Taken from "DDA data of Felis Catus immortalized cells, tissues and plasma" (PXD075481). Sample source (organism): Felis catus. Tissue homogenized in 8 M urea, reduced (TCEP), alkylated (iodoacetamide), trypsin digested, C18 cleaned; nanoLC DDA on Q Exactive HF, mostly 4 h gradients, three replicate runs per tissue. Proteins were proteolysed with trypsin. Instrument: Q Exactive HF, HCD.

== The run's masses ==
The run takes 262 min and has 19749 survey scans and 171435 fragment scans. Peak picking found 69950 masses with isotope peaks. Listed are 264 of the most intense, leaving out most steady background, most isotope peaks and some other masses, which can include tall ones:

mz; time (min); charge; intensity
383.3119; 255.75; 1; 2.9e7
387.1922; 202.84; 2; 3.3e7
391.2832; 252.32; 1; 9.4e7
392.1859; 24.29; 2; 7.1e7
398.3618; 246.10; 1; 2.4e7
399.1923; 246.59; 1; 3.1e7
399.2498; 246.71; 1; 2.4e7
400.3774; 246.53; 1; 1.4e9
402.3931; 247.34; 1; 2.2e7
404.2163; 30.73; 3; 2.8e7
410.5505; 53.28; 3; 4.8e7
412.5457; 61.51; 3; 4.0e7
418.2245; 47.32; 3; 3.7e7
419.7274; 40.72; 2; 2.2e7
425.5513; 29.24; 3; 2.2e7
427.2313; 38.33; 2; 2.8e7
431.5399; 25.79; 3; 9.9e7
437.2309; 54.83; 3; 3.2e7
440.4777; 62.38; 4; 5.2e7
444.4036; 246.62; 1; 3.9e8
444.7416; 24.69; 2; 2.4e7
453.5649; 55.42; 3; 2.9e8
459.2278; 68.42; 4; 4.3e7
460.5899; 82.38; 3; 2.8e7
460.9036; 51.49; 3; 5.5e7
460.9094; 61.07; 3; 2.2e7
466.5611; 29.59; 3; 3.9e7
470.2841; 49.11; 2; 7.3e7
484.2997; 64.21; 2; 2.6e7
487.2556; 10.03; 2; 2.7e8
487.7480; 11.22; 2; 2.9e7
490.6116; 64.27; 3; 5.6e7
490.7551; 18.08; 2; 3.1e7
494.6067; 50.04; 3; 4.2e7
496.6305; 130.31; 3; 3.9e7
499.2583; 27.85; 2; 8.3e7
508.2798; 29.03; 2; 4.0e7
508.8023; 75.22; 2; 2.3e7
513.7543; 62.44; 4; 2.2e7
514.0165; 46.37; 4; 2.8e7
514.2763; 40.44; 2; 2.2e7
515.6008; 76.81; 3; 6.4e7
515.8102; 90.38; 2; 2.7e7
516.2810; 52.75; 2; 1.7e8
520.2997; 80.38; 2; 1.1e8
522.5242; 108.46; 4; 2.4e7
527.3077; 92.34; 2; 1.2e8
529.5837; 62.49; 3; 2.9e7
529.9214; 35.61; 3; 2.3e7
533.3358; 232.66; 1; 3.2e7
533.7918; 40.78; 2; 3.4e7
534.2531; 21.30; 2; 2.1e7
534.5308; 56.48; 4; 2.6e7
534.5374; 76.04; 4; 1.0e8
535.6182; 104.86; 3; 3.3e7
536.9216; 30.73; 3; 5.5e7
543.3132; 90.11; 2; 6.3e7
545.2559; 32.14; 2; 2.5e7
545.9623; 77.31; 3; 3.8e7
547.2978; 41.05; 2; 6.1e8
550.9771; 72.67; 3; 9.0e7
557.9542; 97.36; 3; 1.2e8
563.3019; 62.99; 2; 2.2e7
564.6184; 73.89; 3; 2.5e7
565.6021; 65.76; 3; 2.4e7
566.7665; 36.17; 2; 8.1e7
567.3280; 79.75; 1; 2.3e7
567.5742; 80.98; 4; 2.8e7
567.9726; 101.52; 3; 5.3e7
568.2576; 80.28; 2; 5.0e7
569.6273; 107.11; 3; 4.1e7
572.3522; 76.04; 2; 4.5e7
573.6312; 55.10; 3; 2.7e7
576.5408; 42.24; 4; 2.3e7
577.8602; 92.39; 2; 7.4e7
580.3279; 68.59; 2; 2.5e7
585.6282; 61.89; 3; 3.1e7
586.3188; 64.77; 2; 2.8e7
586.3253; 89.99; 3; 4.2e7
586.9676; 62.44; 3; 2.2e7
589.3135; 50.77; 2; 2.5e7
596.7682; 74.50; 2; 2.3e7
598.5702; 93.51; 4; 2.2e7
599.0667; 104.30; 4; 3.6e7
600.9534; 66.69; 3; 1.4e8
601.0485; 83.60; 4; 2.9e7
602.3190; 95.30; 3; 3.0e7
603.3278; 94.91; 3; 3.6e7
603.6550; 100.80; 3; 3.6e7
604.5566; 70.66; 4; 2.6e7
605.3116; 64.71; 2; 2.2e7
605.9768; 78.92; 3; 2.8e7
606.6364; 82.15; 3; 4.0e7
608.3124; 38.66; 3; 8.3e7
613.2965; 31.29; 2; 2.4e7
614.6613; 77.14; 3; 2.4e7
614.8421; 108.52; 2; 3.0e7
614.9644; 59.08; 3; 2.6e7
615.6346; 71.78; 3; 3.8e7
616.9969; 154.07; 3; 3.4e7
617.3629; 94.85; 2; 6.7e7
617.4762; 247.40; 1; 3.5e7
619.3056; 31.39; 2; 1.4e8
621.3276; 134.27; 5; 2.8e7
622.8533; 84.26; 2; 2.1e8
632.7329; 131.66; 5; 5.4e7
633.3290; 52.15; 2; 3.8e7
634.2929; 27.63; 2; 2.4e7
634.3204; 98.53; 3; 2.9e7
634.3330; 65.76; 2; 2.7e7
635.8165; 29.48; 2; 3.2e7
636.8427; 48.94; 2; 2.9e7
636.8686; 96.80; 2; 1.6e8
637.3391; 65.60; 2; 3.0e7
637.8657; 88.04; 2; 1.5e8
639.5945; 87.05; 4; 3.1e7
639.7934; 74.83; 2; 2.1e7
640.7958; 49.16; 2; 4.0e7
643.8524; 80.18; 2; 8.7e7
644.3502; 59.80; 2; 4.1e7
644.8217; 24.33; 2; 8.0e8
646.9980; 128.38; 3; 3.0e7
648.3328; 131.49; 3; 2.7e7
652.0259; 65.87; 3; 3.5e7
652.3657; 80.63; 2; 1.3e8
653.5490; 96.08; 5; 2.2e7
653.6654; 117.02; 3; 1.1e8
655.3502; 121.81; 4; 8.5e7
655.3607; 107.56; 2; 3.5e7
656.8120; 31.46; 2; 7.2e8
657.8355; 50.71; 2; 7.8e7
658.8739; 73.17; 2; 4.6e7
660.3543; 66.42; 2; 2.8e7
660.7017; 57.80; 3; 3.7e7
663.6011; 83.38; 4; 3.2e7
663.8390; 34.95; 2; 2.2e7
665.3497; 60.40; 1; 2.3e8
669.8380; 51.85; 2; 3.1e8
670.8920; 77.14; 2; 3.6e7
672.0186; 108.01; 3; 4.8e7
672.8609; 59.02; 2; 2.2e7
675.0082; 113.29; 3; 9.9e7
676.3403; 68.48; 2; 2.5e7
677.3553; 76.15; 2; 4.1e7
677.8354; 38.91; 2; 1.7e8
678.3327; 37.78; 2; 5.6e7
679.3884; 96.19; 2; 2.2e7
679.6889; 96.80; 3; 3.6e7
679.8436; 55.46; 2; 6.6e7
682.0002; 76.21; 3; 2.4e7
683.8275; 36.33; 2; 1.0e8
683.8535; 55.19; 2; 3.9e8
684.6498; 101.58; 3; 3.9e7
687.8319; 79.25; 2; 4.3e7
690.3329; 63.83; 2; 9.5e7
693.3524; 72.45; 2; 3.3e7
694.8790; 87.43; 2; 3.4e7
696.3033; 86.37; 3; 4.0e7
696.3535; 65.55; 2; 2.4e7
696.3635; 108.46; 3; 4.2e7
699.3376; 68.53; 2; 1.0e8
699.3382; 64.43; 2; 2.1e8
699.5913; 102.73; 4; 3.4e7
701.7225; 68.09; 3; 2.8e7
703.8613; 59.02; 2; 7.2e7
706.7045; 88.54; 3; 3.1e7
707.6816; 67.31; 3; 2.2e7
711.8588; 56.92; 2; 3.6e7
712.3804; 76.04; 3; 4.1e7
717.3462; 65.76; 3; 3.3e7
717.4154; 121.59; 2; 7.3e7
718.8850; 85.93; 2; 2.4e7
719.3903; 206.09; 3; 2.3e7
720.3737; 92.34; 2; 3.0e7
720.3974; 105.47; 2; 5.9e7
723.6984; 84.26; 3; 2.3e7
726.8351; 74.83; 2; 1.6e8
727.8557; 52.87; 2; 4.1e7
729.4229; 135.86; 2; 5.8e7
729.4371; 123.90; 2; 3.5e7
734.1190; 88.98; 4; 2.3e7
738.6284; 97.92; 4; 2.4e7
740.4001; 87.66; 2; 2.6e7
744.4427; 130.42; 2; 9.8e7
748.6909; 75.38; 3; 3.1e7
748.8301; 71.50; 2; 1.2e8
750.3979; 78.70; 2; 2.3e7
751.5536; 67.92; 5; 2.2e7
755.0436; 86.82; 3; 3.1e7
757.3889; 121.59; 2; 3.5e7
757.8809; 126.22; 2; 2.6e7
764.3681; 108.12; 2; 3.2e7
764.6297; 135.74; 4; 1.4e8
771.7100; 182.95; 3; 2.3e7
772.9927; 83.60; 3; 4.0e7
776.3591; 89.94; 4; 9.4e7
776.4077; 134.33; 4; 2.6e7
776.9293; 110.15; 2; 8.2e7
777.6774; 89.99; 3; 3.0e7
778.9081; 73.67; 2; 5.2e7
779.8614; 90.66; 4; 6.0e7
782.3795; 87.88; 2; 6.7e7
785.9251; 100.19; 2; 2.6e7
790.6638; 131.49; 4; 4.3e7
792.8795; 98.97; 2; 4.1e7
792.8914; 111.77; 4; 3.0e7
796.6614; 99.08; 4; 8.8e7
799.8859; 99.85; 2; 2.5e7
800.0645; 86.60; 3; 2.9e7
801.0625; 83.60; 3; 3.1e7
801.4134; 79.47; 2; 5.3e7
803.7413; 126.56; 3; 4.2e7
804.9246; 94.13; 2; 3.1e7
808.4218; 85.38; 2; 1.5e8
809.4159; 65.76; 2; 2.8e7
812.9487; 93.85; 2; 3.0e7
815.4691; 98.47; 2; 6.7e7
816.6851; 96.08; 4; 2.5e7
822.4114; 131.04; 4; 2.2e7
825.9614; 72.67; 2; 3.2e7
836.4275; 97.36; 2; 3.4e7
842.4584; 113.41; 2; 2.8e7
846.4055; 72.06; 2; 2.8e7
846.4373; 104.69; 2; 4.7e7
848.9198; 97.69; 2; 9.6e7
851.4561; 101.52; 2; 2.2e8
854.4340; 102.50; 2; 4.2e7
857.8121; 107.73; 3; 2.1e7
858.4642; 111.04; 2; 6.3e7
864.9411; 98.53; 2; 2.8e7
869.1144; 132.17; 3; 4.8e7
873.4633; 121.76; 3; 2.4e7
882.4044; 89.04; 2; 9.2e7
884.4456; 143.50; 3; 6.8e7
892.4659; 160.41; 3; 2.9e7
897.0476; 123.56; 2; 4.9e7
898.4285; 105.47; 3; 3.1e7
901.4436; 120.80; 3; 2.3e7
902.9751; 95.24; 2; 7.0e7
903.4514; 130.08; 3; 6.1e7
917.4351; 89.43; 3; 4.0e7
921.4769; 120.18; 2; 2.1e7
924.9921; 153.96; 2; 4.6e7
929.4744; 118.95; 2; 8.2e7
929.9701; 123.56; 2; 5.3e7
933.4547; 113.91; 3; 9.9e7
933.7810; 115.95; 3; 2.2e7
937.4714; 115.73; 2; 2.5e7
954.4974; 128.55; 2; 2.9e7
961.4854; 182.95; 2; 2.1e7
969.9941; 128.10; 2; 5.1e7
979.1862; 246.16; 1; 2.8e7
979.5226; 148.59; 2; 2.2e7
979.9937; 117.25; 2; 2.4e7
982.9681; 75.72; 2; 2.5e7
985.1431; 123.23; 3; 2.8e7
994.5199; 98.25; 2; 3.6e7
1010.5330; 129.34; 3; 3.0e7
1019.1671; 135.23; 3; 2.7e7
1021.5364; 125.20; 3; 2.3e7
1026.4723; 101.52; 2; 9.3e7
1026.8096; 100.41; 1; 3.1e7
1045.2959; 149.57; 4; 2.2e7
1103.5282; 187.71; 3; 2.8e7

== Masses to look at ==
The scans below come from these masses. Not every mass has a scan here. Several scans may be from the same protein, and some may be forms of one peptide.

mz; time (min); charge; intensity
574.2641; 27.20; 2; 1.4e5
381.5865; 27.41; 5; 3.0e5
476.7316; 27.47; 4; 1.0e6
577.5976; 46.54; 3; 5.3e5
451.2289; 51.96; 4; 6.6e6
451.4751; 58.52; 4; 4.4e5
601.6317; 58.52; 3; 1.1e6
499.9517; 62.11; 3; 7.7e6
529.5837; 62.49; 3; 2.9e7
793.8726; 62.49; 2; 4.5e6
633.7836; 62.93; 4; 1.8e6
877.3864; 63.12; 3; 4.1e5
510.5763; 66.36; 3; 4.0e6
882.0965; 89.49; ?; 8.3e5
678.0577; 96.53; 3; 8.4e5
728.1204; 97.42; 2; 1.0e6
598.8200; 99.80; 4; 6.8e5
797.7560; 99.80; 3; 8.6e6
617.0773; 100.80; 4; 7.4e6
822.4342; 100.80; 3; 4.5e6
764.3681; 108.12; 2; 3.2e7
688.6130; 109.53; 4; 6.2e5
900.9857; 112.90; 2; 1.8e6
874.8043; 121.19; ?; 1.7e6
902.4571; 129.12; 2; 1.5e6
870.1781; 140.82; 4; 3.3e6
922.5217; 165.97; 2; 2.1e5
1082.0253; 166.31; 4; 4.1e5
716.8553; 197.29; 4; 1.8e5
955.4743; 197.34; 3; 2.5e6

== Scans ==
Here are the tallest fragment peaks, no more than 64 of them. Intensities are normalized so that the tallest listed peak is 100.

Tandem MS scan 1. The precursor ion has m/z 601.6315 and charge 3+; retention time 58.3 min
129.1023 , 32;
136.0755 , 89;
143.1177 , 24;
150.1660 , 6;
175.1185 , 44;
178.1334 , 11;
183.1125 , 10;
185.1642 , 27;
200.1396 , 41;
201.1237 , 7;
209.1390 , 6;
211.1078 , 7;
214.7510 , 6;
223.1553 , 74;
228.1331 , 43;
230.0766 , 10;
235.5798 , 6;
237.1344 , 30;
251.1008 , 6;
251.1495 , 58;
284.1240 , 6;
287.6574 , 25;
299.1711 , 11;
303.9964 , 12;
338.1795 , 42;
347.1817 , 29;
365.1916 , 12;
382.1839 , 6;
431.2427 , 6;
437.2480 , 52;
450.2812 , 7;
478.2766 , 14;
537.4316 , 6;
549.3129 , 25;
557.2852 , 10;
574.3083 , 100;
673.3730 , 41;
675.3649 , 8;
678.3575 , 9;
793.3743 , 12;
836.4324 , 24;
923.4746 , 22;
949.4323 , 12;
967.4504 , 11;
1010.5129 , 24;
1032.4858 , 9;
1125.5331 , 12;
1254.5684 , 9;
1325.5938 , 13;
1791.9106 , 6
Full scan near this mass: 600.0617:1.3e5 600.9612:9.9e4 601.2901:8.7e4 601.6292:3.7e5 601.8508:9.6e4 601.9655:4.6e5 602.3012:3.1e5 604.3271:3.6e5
Annotated peaks:
y1 +R	175.1185
y2 +Y	338.1795
y3 +V	437.2480
y4 +H	574.3083
y4++	287.6574
y5 +V	673.3730
y6 +Y	836.4324
y7 +S	923.4746
y8 +S	1010.5129
y9 +N[Deamidated]	1125.5331
y10 +E	1254.5684
y11 +A	1325.5938
b2 +HL	251.1495
b3 +N	365.1916
b4 +L	478.2766
b5 +A	549.3129
b6 +E	678.3575
b7 +N[Deamidated]	793.3743
b9 +SS	967.4504
y4-NH3	557.2852
b3-H2O	347.1817
b9-H2O	949.4323
a2	223.1553
a4	450.2812
internal LN-CO	200.1396
internal VH-CO	209.1390
internal LN	228.1331
internal VH	237.1344
internal SY	251.1008
internal NLA	299.1711
imm Y	136.0755
Suggested sequence: HLNLAEN[Deamidated]SSYVHVYR, near certain, 99%
Source protein: Protein kinase C and casein kinase substrate in neurons protein 1 (PACSIN1, A0ABI8A013)

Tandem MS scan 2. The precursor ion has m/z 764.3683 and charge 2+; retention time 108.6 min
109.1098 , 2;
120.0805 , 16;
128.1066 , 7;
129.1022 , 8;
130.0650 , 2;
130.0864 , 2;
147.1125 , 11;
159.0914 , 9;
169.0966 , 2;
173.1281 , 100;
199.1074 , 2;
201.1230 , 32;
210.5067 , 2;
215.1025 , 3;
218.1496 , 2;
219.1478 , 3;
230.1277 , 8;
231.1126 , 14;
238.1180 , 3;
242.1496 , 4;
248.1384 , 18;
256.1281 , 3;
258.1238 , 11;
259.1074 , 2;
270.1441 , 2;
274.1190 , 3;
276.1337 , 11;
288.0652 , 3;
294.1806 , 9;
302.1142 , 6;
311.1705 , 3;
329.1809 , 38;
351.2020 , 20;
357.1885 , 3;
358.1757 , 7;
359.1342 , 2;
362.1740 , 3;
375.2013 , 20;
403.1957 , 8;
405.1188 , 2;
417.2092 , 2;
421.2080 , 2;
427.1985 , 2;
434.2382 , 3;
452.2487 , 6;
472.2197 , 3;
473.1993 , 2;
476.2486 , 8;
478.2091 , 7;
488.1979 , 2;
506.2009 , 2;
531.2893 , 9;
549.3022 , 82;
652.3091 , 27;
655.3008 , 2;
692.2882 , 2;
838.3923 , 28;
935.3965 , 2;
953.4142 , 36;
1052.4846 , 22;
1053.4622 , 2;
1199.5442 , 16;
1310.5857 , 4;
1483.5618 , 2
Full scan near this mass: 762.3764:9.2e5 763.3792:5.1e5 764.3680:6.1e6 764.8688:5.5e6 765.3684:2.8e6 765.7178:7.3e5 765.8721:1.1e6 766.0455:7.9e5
Annotated peaks:
y1 +K	147.1125
y2 +F	294.1806
y3 +G	351.2020
y4 +T	452.2487
y5 +P	549.3022
y6 +C	652.3091
y7 +W	838.3923
y8 +D	953.4142
y9 +V	1052.4846
y10 +F	1199.5442
b2 +SI	201.1230
b3 +Q	329.1809
b4 +F	476.2486
y1-H2O	129.1022
y1-NH3	130.0864
y4-H2O	434.2382
y5-H2O	531.2893
y11-NH3	1310.5857
y11-H2O++	655.3008
b3-H2O	311.1705
a2	173.1281
internal PT	199.1074
internal VD	215.1025
internal PTG-H2O	238.1180
internal IQ	242.1496
internal QF-CO	248.1384
internal PTG	256.1281
internal DW-CO	274.1190
internal QF	276.1337
internal DW	302.1142
internal QFV	375.2013
internal PTGF	403.1957
internal DWC	405.1188
internal WCPT	488.1979
imm F	120.0805
imm W	159.0914
Suggested sequence: SIQFVDWCPTGFK, near certain, 99%
Source protein: Tubulin alpha chain (TUBA4A, A0ABI8A487)

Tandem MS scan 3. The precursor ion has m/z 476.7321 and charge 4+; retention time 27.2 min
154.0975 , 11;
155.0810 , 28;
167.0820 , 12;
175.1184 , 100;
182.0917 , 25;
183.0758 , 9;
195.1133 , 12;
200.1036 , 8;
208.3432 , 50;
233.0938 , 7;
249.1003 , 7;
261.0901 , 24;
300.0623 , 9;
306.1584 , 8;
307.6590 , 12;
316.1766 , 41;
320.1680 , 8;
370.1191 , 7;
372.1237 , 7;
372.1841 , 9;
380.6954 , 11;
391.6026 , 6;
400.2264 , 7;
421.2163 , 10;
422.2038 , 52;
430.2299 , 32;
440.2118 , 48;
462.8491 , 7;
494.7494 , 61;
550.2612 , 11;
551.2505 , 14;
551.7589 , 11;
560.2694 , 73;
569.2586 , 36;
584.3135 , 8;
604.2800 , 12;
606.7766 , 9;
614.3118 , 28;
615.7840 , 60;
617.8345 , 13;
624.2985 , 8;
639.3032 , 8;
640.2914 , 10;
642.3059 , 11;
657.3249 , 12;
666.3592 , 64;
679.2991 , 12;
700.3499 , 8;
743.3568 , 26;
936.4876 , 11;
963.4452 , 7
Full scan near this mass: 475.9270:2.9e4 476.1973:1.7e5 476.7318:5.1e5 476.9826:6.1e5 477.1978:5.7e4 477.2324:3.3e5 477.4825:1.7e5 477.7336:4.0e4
Annotated peaks:
y1 +R	175.1184
y4++ +HYR	316.1766
y5++ +E	380.6954
y6++ +V	430.2299
y7++ +E	494.7494
y8++ +M	560.2694
y9++ +Q	624.2985
y10+++ +A	440.2118
b2 +QA	200.1036
b6	657.3249
y4-NH3	614.3118
y4-NH3++	307.6590
y5-NH3	743.3568
y5-NH3++	372.1841
y8-NH3++	551.7589
y9-NH3++	615.7840
b2-H2O	182.0917
b2-NH3	183.0758
b5-NH3	569.2586
b6-H2O	639.3032
b6-NH3	640.2914
internal ME-CO	233.0938
internal ME	261.0901
internal YR	320.1680
Suggested sequence: QAKEEAQMEVEHYRR, near certain, 99%
Source protein: V-type proton ATPase subunit G (ATP6V1G2, A0ABI7ZCS3)

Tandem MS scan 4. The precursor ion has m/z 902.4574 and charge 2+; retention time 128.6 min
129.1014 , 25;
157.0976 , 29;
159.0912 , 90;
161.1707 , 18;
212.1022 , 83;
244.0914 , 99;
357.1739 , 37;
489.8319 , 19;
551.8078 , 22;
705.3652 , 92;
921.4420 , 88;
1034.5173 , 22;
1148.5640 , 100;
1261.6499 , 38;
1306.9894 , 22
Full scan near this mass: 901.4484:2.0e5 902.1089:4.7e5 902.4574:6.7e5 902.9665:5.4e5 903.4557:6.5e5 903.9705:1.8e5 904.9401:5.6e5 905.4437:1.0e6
Annotated peaks:
y7	705.3652
y9 +TD	921.4420
y10 +L	1034.5173
y11 +N	1148.5640
y12 +L	1261.6499
b2 +EN	244.0914
b3 +L	357.1739
imm W	159.0912
Suggested sequence: ENLWLNLTDGSILCGR, very likely, 90%
Source protein: Triosephosphate isomerase (USP5, A0ABI7XRR2)

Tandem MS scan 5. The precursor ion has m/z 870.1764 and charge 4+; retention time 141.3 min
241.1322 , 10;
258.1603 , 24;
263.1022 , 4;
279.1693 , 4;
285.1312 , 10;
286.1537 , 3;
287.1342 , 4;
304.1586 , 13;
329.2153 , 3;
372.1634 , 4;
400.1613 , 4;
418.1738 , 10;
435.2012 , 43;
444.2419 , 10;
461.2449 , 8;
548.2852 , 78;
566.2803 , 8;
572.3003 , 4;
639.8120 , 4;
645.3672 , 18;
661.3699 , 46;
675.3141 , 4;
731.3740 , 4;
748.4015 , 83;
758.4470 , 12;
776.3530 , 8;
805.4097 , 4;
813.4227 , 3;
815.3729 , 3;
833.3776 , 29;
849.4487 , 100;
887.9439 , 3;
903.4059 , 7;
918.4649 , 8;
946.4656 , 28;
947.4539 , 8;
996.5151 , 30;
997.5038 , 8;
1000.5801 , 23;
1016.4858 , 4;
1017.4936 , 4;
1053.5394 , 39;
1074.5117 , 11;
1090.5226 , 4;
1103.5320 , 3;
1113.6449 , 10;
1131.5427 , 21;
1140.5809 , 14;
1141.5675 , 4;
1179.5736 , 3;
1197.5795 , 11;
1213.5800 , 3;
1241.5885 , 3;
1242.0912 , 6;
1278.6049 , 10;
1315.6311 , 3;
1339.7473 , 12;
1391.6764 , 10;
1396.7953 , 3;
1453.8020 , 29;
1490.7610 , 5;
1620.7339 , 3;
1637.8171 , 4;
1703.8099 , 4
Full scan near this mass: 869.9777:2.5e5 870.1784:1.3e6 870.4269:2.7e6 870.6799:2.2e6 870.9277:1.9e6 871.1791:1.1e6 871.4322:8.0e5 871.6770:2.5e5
Annotated peaks:
y2 +ER	304.1586
y3 +M	435.2012
y4 +L	548.2852
y5 +L	661.3699
y6 +S	748.4015
y7 +T	849.4487
y8 +F	996.5151
y9 +G	1053.5394
y10 +S	1140.5809
y11 +G	1197.5795
y17	1703.8099
b3 +KLS	329.2153
b4 +D	444.2419
b5 +Q	572.3003
b6 +C	675.3141
b7 +T	776.3530
b8 +G	833.3776
b9 +L	946.4656
b10 +Q	1074.5117
b11 +G	1131.5427
b11++	566.2803
b12 +F	1278.6049
b12++	639.8120
b13 +L	1391.6764
b14 +V	1490.7610
b15 +F	1637.8171
b16++ +H	887.9439
b21++	1090.5226
b25++	1241.5885
y2-H2O	286.1537
y2-NH3	287.1342
y3-NH3	418.1738
y6-NH3	731.3740
y11-H2O	1179.5736
b8-H2O	815.3729
a9	918.4649
internal FH	285.1312
internal FHS	372.1634
b25++ 13C	1242.0912
Suggested sequence: KLSDQCTGLQGFLVFHSFGGGTGSGFTSLLMER, near certain, 99%
Source protein: Tubulin alpha chain (TUBA4A, A0ABI8A487)

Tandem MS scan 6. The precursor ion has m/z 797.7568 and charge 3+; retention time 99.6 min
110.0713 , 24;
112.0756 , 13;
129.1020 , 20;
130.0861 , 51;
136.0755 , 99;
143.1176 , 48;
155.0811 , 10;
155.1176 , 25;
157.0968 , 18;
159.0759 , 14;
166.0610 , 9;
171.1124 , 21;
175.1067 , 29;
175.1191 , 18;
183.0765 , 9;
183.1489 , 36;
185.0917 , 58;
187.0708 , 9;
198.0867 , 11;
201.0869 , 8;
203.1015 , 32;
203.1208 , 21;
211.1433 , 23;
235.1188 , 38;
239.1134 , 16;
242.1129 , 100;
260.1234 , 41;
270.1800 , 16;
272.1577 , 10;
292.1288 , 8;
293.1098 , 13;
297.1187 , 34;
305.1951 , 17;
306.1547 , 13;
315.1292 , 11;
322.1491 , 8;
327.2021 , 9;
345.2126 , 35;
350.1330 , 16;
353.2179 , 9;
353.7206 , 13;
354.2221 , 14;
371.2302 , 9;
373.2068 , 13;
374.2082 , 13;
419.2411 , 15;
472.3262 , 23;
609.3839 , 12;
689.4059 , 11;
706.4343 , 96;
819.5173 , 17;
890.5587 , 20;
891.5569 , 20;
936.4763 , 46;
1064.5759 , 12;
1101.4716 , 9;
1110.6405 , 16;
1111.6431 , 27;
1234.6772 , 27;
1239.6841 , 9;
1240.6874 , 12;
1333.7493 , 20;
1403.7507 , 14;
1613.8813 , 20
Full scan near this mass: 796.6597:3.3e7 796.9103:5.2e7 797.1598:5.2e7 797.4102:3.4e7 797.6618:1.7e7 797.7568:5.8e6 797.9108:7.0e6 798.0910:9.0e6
Annotated peaks:
y1 +R	175.1191
y8	936.4763
y9 +K	1064.5759
y11 +GL	1234.6772
y12 +V	1333.7493
b2 +EA	201.0869
b3 +N	315.1292
b2-H2O	183.0765
b3-H2O	297.1187
imm Y	136.0755
Suggested sequence: EANMEGIVTIVGLKPETTYAVR, very likely, 90%
Source protein: Neural cell adhesion molecule 1 (NCAM1, A0ABI7ZJP6)
Apparently also in the isolation window: TTGIVMDSGDGVTHTVPIYEGYALPHAILR (4+), giving b2 203.1015, b3 260.1234, b4 373.2068, y4 472.3262, y5 609.3839, y6 706.4343, y7 819.5173, y8 890.5587, y10 1110.6405, y11 1239.6841

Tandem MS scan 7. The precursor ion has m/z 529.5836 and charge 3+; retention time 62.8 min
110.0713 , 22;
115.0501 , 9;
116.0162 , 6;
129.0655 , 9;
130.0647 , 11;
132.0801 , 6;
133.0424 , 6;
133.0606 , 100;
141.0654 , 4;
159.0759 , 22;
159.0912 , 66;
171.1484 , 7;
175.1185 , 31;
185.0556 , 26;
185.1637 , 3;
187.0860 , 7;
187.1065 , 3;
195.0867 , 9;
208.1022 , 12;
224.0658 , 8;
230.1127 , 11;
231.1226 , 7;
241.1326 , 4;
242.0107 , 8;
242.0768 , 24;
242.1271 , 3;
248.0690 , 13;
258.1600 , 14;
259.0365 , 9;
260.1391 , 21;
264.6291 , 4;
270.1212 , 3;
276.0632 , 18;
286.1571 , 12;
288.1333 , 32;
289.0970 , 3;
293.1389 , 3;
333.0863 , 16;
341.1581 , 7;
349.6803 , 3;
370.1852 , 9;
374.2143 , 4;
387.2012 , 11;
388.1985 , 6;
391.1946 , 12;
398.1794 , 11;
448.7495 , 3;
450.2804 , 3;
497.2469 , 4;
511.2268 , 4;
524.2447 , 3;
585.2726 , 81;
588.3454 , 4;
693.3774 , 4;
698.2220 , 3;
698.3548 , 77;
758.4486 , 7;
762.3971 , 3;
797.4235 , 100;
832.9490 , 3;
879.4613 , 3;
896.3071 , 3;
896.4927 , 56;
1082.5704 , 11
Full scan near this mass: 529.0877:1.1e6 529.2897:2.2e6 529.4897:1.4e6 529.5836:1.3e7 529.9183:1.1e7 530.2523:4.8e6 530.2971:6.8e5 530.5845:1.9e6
Annotated peaks:
y1 +R	175.1185
y3 +SE	391.1946
y4++ +H	264.6291
y5 +G	585.2726
y5++	293.1389
y6 +L	698.3548
y6++	349.6803
y7 +V	797.4235
y8 +V	896.4927
y8++	448.7495
y9 +W	1082.5704
b2 +DC[Carbamidomethyl]	276.0632
b3 +G	333.0863
y4-NH3	511.2268
y8-NH3	879.4613
a2	248.0690
internal GA	129.0655
internal GH	195.0867
internal GAT	230.1127
internal TW-CO	260.1391
internal TW-H2O	270.1212
internal TW	288.1333
internal C[Carbamidomethyl]GA	289.0970
internal TWV	387.2012
imm H	110.0713
imm C(cam)	133.0424
imm W	159.0912
Suggested sequence: DC[Carbamidomethyl]GATWVVLGHSER, near certain, 99%
Source protein: Triosephosphate isomerase (USP5, A0ABI7XRR2)

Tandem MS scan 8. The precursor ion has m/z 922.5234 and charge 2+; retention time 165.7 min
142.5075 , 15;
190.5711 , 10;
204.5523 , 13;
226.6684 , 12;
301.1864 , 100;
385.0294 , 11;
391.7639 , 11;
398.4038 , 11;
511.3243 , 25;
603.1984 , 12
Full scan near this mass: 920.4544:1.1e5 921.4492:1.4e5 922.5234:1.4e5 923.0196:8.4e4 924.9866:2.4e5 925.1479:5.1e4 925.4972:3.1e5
Annotated peaks:
y3 +PGK	301.1864
y5 +PL	511.3243
Suggested sequence: LEQFVSILMASIPLPGK as its M+1 isotope, toss-up, 60% / anything else, toss-up, 40%
Source protein: Purine nucleoside phosphorylase (PNP, A0ABI7XWD4), if the peptide is right

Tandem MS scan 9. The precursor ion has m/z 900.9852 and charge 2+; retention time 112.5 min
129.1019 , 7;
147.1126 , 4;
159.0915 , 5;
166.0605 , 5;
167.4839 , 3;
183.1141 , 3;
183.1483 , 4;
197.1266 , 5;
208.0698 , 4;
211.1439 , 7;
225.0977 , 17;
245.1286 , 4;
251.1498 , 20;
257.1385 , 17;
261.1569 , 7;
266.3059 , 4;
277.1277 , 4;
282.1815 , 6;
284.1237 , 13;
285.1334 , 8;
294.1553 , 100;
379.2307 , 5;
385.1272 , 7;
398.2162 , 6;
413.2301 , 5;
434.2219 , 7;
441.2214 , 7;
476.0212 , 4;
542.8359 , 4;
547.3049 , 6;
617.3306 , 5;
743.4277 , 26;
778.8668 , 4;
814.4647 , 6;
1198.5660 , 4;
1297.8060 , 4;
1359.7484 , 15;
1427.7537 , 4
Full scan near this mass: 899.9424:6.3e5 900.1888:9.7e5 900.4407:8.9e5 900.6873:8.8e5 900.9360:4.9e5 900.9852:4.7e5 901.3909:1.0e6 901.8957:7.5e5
Annotated peaks:
y1 +K	147.1126
y4 +SAE	434.2219
y7 +PIV	743.4277
b2 +IH	251.1498
b3 +F	398.2162
y1-H2O	129.1019
Suggested sequence: IHFPLVTYSPIVSAEK, very likely, 90%
Source protein: a variant or close relative of Tubulin alpha chain (TUBA4A, A0ABI8A487)

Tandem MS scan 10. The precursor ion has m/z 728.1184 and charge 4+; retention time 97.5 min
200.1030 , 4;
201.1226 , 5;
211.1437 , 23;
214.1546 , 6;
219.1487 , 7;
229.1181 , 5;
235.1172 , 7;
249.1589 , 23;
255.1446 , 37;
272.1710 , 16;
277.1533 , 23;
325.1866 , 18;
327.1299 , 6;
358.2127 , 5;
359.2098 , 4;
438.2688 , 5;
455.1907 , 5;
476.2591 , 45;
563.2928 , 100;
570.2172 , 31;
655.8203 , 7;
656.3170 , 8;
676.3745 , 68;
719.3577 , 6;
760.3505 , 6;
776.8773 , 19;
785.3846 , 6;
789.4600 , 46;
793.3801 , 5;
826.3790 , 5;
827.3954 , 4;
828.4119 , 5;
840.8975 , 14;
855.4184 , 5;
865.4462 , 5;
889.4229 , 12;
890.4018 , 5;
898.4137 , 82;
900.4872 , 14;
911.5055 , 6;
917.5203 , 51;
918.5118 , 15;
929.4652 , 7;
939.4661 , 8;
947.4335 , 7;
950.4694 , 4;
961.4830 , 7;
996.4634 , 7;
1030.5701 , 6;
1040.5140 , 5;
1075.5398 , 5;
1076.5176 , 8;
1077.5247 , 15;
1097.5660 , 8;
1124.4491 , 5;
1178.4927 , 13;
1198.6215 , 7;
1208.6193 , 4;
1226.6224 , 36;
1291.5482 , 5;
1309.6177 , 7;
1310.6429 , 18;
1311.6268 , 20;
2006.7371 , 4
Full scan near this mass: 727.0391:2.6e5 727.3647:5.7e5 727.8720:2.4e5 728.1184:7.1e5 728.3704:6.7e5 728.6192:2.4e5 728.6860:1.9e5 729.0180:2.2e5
Annotated peaks:
y2 +PR	272.1710
y4 +GF	476.2591
y5 +S	563.2928
y6 +L	676.3745
y7 +L	789.4600
y8 +Q	917.5203
y20++	1077.5247
b2 +LY	277.1533
b7	911.5055
b9 +GE	1097.5660
b10 +E	1226.6224
b13++ +PGG	719.3577
b14++ +D	776.8773
b15++ +Q	840.8975
b16++ +D	898.4137
b18++ +PV	996.4634
y2-NH3	255.1446
y8-NH3	900.4872
b3-H2O	358.2127
b24-NH3++	1310.6429
a2	249.1589
a10	1198.6215
internal LS	201.1226
internal VE	229.1181
internal PVQ	325.1866
internal PGGD	327.1299
internal PVQL	438.2688
internal PGGDQD	570.2172
Suggested sequence: LYVELHRGEEPGGDQDPVQLLSGFPR as its M+1 isotope, near certain, 99%
Source protein: UBX domain protein 1 (UBXN1, A0ABI8ARQ3)

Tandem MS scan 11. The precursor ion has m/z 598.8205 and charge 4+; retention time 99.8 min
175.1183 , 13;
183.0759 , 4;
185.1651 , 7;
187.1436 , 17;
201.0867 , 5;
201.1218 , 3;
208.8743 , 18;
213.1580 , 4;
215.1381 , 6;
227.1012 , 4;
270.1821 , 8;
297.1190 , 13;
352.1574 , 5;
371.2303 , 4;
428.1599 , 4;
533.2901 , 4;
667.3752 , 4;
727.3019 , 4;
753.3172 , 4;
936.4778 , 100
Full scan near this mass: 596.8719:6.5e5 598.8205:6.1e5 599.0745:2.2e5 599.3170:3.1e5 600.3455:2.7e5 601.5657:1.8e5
Annotated peaks:
y1 +R	175.1183
y8	936.4778
y12++	667.3752
b2 +EA	201.0867
b2-H2O	183.0759
b3-H2O	297.1190
b4-H2O	428.1599
b7-H2O	727.3019
internal IV-CO	185.1651
internal TI-CO	187.1436
internal VT	201.1218
internal IV	213.1580
internal TI	215.1381
internal PE	227.1012
internal GIV	270.1821
internal GIVT	371.2303
Suggested sequence: EANMEGIVTIVGLKPETTYAVR as its M+1 isotope, toss-up, 60% / anything else, toss-up, 40%
Source protein: Neural cell adhesion molecule 1 (NCAM1, A0ABI7ZJP6), if the peptide is right

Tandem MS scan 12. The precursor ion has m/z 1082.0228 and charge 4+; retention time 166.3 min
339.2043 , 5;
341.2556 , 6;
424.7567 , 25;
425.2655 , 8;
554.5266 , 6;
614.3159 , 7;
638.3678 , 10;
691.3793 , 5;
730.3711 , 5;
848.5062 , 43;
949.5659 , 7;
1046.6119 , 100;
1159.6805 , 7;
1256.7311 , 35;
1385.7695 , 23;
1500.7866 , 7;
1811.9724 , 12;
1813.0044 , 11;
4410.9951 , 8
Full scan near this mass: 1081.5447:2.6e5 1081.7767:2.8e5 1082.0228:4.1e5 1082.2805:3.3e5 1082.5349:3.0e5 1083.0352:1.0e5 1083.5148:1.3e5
Annotated peaks:
y6	638.3678
y8 +PL	848.5062
y8++	424.7567
y9 +T	949.5659
y10 +P	1046.6119
y11 +L	1159.6805
y12 +P	1256.7311
y13 +E	1385.7695
y17	1811.9724
Suggested sequence: ALALTGNQGIEAAMDWLMEHEDDPDVDEPLPTPLGHVLGR as its M+2 isotope, toss-up, 45% / ALALTGN[Deamidated]QGIEAAMDWLMEHEDDPDVDEPLPTPLGHVLGR as its M+1 isotope, long shot, 10% / anything else, toss-up, 45%
Source protein: UBX domain protein 1 (UBXN1, A0ABI8ARQ3), if the peptide is right

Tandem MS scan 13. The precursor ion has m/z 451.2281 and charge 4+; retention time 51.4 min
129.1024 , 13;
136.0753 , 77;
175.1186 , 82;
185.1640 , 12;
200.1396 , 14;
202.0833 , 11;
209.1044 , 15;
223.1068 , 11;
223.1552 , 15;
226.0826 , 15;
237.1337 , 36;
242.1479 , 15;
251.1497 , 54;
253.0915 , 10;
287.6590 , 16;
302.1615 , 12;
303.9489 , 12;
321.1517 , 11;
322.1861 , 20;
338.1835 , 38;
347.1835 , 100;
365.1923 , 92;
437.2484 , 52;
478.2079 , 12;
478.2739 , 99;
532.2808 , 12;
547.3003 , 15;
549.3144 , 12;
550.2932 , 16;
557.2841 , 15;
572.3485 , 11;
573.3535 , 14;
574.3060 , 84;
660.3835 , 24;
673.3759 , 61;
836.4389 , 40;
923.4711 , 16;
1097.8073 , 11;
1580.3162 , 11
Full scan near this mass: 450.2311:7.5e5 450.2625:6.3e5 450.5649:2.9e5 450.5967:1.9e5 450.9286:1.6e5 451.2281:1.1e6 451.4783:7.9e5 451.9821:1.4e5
Relative to scan 1, this peptide measures about 0.99 Da lighter. The peaks in common include scan 1's y1, y2, y3, y4, y4++, y5, y6 and y7.
Annotated peaks:
y1 +R	175.1186
y2 +Y	338.1835
y3 +V	437.2484
y4 +H	574.3060
y4++	287.6590
y5 +V	673.3759
y6 +Y	836.4389
y7 +S	923.4711
b2 +HL	251.1497
b3 +N	365.1923
b4 +L	478.2739
b5 +A	549.3144
y2-NH3	321.1517
y4-NH3	557.2841
b3-H2O	347.1835
b5-NH3	532.2808
a2	223.1552
internal NS	202.0833
internal VH	237.1337
imm Y	136.0753
Suggested sequence: HLNLAENSSYVHVYR, near certain, 99%
Source protein: Protein kinase C and casein kinase substrate in neurons protein 1 (PACSIN1, A0ABI8A013)

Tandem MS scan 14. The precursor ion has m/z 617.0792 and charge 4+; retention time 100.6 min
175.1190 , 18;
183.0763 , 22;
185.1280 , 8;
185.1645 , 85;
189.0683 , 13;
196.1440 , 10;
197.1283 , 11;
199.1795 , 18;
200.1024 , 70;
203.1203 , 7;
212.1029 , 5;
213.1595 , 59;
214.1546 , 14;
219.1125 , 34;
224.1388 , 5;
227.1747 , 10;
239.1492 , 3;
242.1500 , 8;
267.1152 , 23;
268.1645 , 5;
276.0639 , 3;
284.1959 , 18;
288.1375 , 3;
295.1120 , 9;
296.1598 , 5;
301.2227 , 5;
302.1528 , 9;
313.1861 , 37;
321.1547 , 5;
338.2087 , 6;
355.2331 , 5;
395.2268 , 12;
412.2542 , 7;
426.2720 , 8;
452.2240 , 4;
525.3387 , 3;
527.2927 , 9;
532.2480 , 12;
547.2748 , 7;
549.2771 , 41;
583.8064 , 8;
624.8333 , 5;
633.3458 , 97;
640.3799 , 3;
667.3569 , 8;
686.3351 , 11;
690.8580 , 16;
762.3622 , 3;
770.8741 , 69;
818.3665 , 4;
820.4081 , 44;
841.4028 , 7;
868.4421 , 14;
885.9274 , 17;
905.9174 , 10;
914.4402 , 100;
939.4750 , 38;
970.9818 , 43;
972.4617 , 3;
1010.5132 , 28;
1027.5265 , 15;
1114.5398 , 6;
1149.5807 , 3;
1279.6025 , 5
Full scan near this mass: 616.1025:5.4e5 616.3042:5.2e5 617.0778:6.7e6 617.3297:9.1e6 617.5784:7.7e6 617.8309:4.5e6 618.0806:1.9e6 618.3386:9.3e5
Annotated peaks:
y1 +R	175.1190
y3 +NY	452.2240
y4 +P	549.2771
y5 +H	686.3351
y8 +PQV	1010.5132
y9++ +R	583.8064
y10++ +V	633.3458
y11++ +D	690.8580
y12++ +C[Carbamidomethyl]	770.8741
y13++ +V	820.4081
y13+++	547.2748
y14++ +M	885.9274
y15++ +G	914.4402
y16++ +L	970.9818
y17++ +L	1027.5265
b2 +VL	213.1595
b3 +A	284.1959
b4 +Q	412.2542
b5 +L	525.3387
y2-NH3	321.1547
y4-NH3	532.2480
y9-NH3	1149.5807
y10-NH3++	624.8333
y12-NH3++	762.3622
y15-NH3++	905.9174
b4-NH3	395.2268
a2	185.1645
internal LA	185.1280
internal GM	189.0683
internal LL-CO	199.1795
internal AQ	200.1024
internal PN	212.1029
internal QL-CO	214.1546
internal LL	227.1747
internal QL	242.1500
internal C[Carbamidomethyl]D	276.0639
internal GMV	288.1375
internal LGM	302.1528
internal LAQ	313.1861
internal QLL	355.2331
internal LAQL	426.2720
Suggested sequence: VLAQLLGMVC[Carbamidomethyl]DVRPQVHPNYR, near certain, 99%
Source protein: V-type proton ATPase subunit G (ATP6V1G2, A0ABI7ZCS3)

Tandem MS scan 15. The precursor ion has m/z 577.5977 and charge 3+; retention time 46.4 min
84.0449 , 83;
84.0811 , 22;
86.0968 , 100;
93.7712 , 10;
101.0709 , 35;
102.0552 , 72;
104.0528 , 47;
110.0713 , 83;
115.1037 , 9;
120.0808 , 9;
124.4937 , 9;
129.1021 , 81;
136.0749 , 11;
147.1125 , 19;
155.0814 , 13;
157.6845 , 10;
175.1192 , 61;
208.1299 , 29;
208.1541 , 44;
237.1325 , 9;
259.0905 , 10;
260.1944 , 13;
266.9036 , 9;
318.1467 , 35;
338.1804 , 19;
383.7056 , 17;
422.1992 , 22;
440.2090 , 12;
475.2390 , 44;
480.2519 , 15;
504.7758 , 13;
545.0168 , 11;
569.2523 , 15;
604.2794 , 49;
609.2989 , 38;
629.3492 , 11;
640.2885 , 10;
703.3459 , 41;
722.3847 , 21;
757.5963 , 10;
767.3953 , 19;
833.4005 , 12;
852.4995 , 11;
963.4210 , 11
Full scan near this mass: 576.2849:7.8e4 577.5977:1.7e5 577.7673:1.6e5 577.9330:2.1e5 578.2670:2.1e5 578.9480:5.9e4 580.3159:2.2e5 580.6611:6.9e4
Annotated peaks:
y1 +R	175.1192
y2 +Y	338.1804
y3 +H	475.2390
y4 +E	604.2794
y5 +V	703.3459
y7 +ME	963.4210
b4	440.2090
b5 +E	569.2523
b6 +A	640.2885
b4-H2O	422.1992
a1	84.0449
a2	155.0814
internal EE	259.0905
imm K-NH3	84.0811
imm Q	101.0709
imm E	102.0552
imm M	104.0528
imm H	110.0713
imm Y	136.0749
Suggested sequence: [Gln->pyro-Glu]-QAKEEAQMEVEHYR, near certain, 99%
Source protein: V-type proton ATPase subunit G (ATP6V1G2, A0ABI7ZCS3)

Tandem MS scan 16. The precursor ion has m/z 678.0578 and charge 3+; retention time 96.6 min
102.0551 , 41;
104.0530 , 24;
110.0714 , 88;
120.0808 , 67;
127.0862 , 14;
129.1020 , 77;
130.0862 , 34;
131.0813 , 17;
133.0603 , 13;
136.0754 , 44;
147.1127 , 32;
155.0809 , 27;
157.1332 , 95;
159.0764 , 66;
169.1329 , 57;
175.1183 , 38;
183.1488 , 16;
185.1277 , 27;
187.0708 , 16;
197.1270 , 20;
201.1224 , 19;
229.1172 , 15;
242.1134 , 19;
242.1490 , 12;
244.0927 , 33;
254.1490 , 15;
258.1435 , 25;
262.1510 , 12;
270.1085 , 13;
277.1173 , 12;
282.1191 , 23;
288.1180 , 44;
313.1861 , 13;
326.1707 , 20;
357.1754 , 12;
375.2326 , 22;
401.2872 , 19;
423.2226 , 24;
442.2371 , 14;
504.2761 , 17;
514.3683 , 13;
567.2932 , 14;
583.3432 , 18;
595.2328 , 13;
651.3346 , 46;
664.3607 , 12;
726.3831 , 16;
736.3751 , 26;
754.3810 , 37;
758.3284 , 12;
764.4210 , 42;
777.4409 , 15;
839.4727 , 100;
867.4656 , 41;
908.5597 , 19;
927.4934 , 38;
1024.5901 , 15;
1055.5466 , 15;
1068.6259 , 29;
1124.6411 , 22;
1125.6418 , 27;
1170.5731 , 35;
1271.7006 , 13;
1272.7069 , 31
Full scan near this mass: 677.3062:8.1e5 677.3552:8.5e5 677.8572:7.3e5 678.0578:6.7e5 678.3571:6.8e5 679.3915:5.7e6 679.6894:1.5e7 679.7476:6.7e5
Annotated peaks:
y1 +K	147.1127
y9	1068.6259
y10++ +P	583.3432
b2 +VE	229.1172
b4 +GR	442.2371
b8	754.3810
b9 +L	867.4656
y1-H2O	129.1020
y1-NH3	130.0862
b8-H2O	736.3751
a2	201.1224
a3	258.1435
a8	726.3831
a9	839.4727
imm E	102.0551
Suggested sequence: VEGRPGASLPPLDLQLLEK, very likely, 90%
Source protein: pyruvate carboxylase (PC, A0ABI8ASF2)

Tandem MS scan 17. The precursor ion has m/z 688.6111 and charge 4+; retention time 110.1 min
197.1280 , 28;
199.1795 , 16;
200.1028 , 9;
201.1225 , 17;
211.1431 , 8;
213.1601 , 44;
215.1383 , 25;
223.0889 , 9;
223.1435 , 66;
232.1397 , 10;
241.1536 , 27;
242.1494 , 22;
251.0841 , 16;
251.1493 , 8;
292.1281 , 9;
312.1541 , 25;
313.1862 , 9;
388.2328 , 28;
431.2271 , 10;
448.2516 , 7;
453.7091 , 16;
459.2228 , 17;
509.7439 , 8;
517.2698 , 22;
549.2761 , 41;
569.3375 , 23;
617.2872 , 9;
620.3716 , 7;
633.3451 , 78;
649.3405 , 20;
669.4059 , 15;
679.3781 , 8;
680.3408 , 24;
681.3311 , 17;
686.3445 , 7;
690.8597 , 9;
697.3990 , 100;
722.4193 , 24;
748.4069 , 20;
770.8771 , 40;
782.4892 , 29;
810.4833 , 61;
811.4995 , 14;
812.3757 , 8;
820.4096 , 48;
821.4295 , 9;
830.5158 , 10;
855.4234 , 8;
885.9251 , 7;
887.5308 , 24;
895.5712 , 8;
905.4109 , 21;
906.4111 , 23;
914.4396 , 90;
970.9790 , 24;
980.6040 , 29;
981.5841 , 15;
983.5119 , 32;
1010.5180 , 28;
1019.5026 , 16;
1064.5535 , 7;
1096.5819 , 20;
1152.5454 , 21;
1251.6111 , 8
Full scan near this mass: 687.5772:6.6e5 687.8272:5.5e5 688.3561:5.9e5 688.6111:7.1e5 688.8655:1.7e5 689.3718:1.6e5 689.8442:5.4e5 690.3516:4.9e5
Annotated peaks:
y4	549.2761
y5 +H	686.3445
y8 +PQV	1010.5180
y10++ +VR	633.3451
y11++ +D	690.8597
y12++ +C[Carbamidomethyl]	770.8771
y13++ +V	820.4096
y14++ +M	885.9251
y15++ +G	914.4396
y16++ +L	970.9790
b5	569.3375
b6 +Q	697.3990
b7 +L	810.4833
b9 +LG	980.6040
b17++	983.5119
b6-H2O	679.3781
a6	669.4059
a7	782.4892
internal AQ	200.1028
internal VL	213.1601
internal QL	242.1494
internal LAQ	313.1862
Suggested sequence: ERVLAQLLGMVC[Carbamidomethyl]DVRPQVHPNYR as its M+1 isotope, near certain, 99%
Source protein: V-type proton ATPase subunit G (ATP6V1G2, A0ABI7ZCS3)

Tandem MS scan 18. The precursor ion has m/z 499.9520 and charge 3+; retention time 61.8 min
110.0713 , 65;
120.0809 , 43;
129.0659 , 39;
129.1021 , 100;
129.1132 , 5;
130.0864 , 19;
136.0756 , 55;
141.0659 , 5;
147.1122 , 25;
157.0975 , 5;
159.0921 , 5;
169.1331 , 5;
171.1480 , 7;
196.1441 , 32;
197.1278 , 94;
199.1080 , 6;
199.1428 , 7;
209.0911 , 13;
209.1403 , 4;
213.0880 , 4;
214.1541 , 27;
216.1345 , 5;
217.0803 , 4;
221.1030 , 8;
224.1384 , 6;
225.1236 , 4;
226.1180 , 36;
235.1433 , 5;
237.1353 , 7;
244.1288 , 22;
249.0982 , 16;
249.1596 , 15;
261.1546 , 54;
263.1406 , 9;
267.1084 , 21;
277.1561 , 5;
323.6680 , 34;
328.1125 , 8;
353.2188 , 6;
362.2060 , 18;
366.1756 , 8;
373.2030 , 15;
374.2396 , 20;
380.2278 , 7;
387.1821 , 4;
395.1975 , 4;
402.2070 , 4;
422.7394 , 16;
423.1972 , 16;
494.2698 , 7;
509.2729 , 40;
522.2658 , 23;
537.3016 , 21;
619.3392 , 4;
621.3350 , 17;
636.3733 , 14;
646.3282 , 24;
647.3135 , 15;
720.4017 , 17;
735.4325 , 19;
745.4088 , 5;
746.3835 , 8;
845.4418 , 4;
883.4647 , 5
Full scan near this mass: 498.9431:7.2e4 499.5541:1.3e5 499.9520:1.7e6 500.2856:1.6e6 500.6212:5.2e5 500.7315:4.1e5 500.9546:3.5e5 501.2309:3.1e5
Annotated peaks:
y1 +K	147.1122
y2 +N	261.1546
y3 +I	374.2396
y4 +Y	537.3016
y5 +V	636.3733
y6 +V	735.4325
b11++	619.3392
y1-H2O	129.1021
y1-NH3	130.0864
y2-NH3	244.1288
b2-H2O	224.1384
b2-NH3	225.1236
b4-H2O	380.2278
b5-H2O	509.2729
b6-H2O	646.3282
b6-NH3	647.3135
b6-H2O++	323.6680
b7-H2O	745.4088
b7-NH3	746.3835
b7-H2O++	373.2030
b8-NH3	845.4418
b8-H2O++	422.7394
a2	214.1541
p-NH3+++	494.2698
internal GV	157.0975
internal VV-CO	171.1480
internal VV	199.1428
internal HV-CO	209.1403
internal HV	237.1353
internal EH-H2O	249.0982
internal YI-CO	249.1596
internal EH	267.1084
internal YI	277.1561
internal VVY	362.2060
internal VEH	366.1756
internal GVEH	423.1972
imm H	110.0713
imm Y	136.0756
Suggested sequence: QIGVEHVVVYINK, near certain, 99%
Source protein: Elongation factor Tu (TUFM, A0ABI7Z494)

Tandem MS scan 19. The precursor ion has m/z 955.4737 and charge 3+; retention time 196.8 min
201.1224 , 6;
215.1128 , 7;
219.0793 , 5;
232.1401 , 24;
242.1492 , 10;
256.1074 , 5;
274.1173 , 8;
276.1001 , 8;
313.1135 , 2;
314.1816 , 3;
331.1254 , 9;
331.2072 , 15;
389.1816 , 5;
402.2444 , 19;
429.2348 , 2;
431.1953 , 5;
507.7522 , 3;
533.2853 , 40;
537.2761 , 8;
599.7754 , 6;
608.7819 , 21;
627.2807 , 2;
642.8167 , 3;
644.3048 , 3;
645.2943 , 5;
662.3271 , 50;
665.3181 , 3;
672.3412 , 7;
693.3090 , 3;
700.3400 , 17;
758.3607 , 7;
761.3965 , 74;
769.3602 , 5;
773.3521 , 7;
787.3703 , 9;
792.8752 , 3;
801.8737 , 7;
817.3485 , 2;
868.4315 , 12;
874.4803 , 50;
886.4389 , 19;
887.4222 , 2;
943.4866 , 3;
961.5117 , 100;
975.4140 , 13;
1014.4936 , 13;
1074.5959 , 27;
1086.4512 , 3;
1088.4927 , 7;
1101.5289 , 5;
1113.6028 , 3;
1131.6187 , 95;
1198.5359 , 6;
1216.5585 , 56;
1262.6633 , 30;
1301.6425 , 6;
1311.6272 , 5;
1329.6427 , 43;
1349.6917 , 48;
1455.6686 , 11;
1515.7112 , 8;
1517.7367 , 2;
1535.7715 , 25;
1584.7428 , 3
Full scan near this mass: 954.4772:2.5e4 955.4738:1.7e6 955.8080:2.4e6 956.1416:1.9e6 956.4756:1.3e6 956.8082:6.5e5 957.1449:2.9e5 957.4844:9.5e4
Annotated peaks:
y2 +GR	232.1401
y3 +V	331.2072
y4 +A	402.2444
y5 +M	533.2853
y6 +E	662.3271
y7 +V	761.3965
y8 +L	874.4803
y9 +S	961.5117
y10 +L	1074.5959
y11 +G	1131.6187
y12 +M	1262.6633
y13 +S	1349.6917
y14 +W	1535.7715
b2 +LQ	242.1492
b5 +GTH	537.2761
b6 +Y	700.3400
b7 +S	787.3703
b8 +V	886.4389
b9 +Q	1014.4936
b9++	507.7522
b10 +S	1101.5289
b11 +D	1216.5585
b11++	608.7819
b12 +I	1329.6427
b12++	665.3181
b13 +W	1515.7112
b13++	758.3607
b14++ +S	801.8737
y2-NH3	215.1128
y3-NH3	314.1816
y6-NH3	645.2943
y8-NH3++	429.2348
y11-H2O	1113.6028
b7-H2O	769.3602
b8-H2O	868.4315
b11-H2O	1198.5359
b11-H2O++	599.7754
b12-H2O	1311.6272
b14-H2O	1584.7428
b14-H2O++	792.8752
a6	672.3412
a12	1301.6425
internal LS	201.1224
internal SM	219.0793
internal WS-H2O	256.1074
internal WS	274.1173
internal SMG	276.1001
internal QSD-H2O	313.1135
internal QSD	331.1254
internal SMGL	389.1816
internal VEMA	431.1953
Suggested sequence: LQGTHYSVQSDIWSMGLSLVEMAVGR, near certain, 99%
Source protein: Dual specificity mitogen-activated protein kinase kinase 1 (MAP2K1, A0ABI7XUF0)

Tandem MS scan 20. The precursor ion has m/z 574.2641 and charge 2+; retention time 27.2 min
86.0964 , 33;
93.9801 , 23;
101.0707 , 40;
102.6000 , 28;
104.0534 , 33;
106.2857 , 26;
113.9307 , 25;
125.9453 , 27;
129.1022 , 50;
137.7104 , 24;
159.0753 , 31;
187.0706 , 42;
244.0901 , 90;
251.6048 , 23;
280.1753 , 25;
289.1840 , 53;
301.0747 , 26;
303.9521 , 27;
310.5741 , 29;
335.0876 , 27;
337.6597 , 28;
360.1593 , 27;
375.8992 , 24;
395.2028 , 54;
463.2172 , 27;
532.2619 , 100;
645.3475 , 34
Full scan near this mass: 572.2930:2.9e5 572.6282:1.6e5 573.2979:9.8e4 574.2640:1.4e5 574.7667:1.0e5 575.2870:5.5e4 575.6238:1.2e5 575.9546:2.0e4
Annotated peaks:
y3 +GYR	395.2028
y4 +H	532.2619
y5 +L	645.3475
b2 +DA	187.0706
b3 +G	244.0901
a2	159.0753
imm L/I	86.0964
imm Q	101.0707
imm M	104.0534
Suggested sequence: DAGMQLHGYR, near certain, 99%
Source protein: Aspartate aminotransferase (GOT2, A0ABI7W0V2)

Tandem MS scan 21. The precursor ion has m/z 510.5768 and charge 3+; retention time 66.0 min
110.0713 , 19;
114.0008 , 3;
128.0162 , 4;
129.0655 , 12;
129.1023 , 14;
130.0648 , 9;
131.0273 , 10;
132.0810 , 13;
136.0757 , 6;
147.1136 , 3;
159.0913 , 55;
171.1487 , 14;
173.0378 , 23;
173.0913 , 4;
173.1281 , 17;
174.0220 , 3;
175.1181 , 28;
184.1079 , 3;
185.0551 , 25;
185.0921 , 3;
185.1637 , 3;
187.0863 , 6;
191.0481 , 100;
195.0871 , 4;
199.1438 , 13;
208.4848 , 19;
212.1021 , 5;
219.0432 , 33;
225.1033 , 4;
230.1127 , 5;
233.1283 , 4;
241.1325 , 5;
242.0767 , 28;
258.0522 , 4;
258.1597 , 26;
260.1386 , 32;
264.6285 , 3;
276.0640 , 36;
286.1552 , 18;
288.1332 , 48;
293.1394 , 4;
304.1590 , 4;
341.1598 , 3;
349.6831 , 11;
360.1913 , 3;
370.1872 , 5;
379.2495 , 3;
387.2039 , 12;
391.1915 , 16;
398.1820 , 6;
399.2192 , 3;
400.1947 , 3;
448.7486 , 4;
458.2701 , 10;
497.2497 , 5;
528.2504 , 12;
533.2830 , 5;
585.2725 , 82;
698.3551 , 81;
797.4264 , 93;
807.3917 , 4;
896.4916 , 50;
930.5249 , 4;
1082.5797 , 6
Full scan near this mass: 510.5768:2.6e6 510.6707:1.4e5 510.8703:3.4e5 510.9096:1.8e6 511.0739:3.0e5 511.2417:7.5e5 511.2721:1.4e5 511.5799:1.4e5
Relative to scan 7, the neutral mass is about 57.02 Da lighter. The peaks in common include that scan's y5, y5++, y6, y6++, y7, y8, y8++ and y9. Moved by the same mass: scan 7's b2 to 219.0432, b3 to 276.0640.
Annotated peaks:
y1 +R	175.1181
y2 +E	304.1590
y3 +S	391.1915
y4 +H	528.2504
y4++	264.6285
y5 +G	585.2725
y5++	293.1394
y6 +L	698.3551
y6++	349.6831
y7 +V	797.4264
y7++	399.2192
y8 +V	896.4916
y8++	448.7486
y9 +W	1082.5797
b2 +DC	219.0432
b3 +G	276.0640
b3-H2O	258.0522
a2	191.0481
internal GA	129.0655
internal VV-CO	171.1487
internal AT	173.0913
internal GH	195.0871
internal VV	199.1438
internal GAT-H2O	212.1021
internal GAT	230.1127
internal WV-CO	258.1597
internal TW-CO	260.1386
internal WV	286.1552
internal TW	288.1332
internal TWV	387.2039
imm H	110.0713
imm W	159.0913
Suggested sequence: DCGATWVVLGHSER, near certain, 99%
Source protein: Triosephosphate isomerase (USP5, A0ABI7XRR2)

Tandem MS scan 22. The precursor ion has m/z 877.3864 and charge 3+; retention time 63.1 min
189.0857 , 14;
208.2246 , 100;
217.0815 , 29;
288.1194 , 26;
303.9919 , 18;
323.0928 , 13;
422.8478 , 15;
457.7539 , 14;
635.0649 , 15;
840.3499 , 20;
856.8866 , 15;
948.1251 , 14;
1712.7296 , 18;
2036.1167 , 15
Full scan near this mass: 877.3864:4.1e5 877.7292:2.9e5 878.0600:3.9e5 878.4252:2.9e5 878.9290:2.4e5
Annotated peaks:
y7	840.3499
y15	1712.7296
y15++	856.8866
b2 +SE	217.0815
b3 +A	288.1194
a2	189.0857
Suggested sequence: SEAASVSATNPAQGEDFKMDEGNFK, toss-up, 60% / anything else, toss-up, 40%
Source protein: Neural cell adhesion molecule 1 (NCAM1, A0ABI7ZJP6), if the peptide is right

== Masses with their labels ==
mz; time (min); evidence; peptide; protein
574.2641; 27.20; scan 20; DAGMQLHGYR; GOT2
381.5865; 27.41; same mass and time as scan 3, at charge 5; QAKEEAQMEVEHYRR; ATP6V1G2
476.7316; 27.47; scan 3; QAKEEAQMEVEHYRR; ATP6V1G2
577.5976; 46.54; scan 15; [Gln->pyro-Glu]-QAKEEAQMEVEHYR; ATP6V1G2
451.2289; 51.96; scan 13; HLNLAENSSYVHVYR; PACSIN1
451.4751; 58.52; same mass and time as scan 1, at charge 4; HLNLAEN[Deamidated]SSYVHVYR; PACSIN1
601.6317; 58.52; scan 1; HLNLAEN[Deamidated]SSYVHVYR; PACSIN1
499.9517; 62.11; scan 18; QIGVEHVVVYINK; TUFM
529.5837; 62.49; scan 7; DC[Carbamidomethyl]GATWVVLGHSER; USP5
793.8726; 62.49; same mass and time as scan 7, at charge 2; DC[Carbamidomethyl]GATWVVLGHSER; USP5
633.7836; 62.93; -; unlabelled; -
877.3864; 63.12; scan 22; SEAASVSATNPAQGEDFKMDEGNFK (uncertain); NCAM1, if the peptide is right
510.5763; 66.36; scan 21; DCGATWVVLGHSER; USP5
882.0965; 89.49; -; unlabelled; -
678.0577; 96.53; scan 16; VEGRPGASLPPLDLQLLEK; pyruvate carboxylase (A0ABI8ASF2)
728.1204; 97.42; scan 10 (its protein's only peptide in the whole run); LYVELHRGEEPGGDQDPVQLLSGFPR as its M+1 isotope; UBXN1 (rests on one peptide)
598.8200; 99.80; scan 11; EANMEGIVTIVGLKPETTYAVR as its M+1 isotope (uncertain); NCAM1, if the peptide is right
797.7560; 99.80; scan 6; EANMEGIVTIVGLKPETTYAVR; NCAM1
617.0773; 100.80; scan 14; VLAQLLGMVC[Carbamidomethyl]DVRPQVHPNYR; ATP6V1G2
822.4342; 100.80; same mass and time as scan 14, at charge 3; VLAQLLGMVC[Carbamidomethyl]DVRPQVHPNYR; ATP6V1G2
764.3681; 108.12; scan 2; SIQFVDWCPTGFK; TUBA4A
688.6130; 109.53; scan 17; ERVLAQLLGMVC[Carbamidomethyl]DVRPQVHPNYR as its M+1 isotope; ATP6V1G2
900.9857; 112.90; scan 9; IHFPLVTYSPIVSAEK; a variant or close relative of TUBA4A
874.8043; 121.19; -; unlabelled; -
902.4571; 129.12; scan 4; ENLWLNLTDGSILCGR; USP5
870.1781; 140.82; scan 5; KLSDQCTGLQGFLVFHSFGGGTGSGFTSLLMER; TUBA4A
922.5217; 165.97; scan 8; LEQFVSILMASIPLPGK as its M+1 isotope (uncertain); PNP, if the peptide is right
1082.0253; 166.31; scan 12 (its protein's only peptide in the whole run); ALALTGNQGIEAAMDWLMEHEDDPDVDEPLPTPLGHVLGR as its M+2 isotope (only a guess); UBXN1, if the peptide is right (rests on one peptide)
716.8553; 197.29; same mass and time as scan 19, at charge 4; LQGTHYSVQSDIWSMGLSLVEMAVGR; MAP2K1
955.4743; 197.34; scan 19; LQGTHYSVQSDIWSMGLSLVEMAVGR; MAP2K1

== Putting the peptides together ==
- Scans 2, 5 and 9: 3 peptides of Tubulin alpha chain (TUBA4A, A0ABI8A487) or of its close relatives.
- Scans 3, 14, 15 and 17: 4 peptides of V-type proton ATPase subunit G (ATP6V1G2, A0ABI7ZCS3). These scans cover residues 75-89 and 133-155 of its 158 residues.
- Scans 4, 7 and 21: 2 peptides of Triosephosphate isomerase (USP5, A0ABI7XRR2). These scans cover residues 239-254 and 927-940 of its 1090 residues.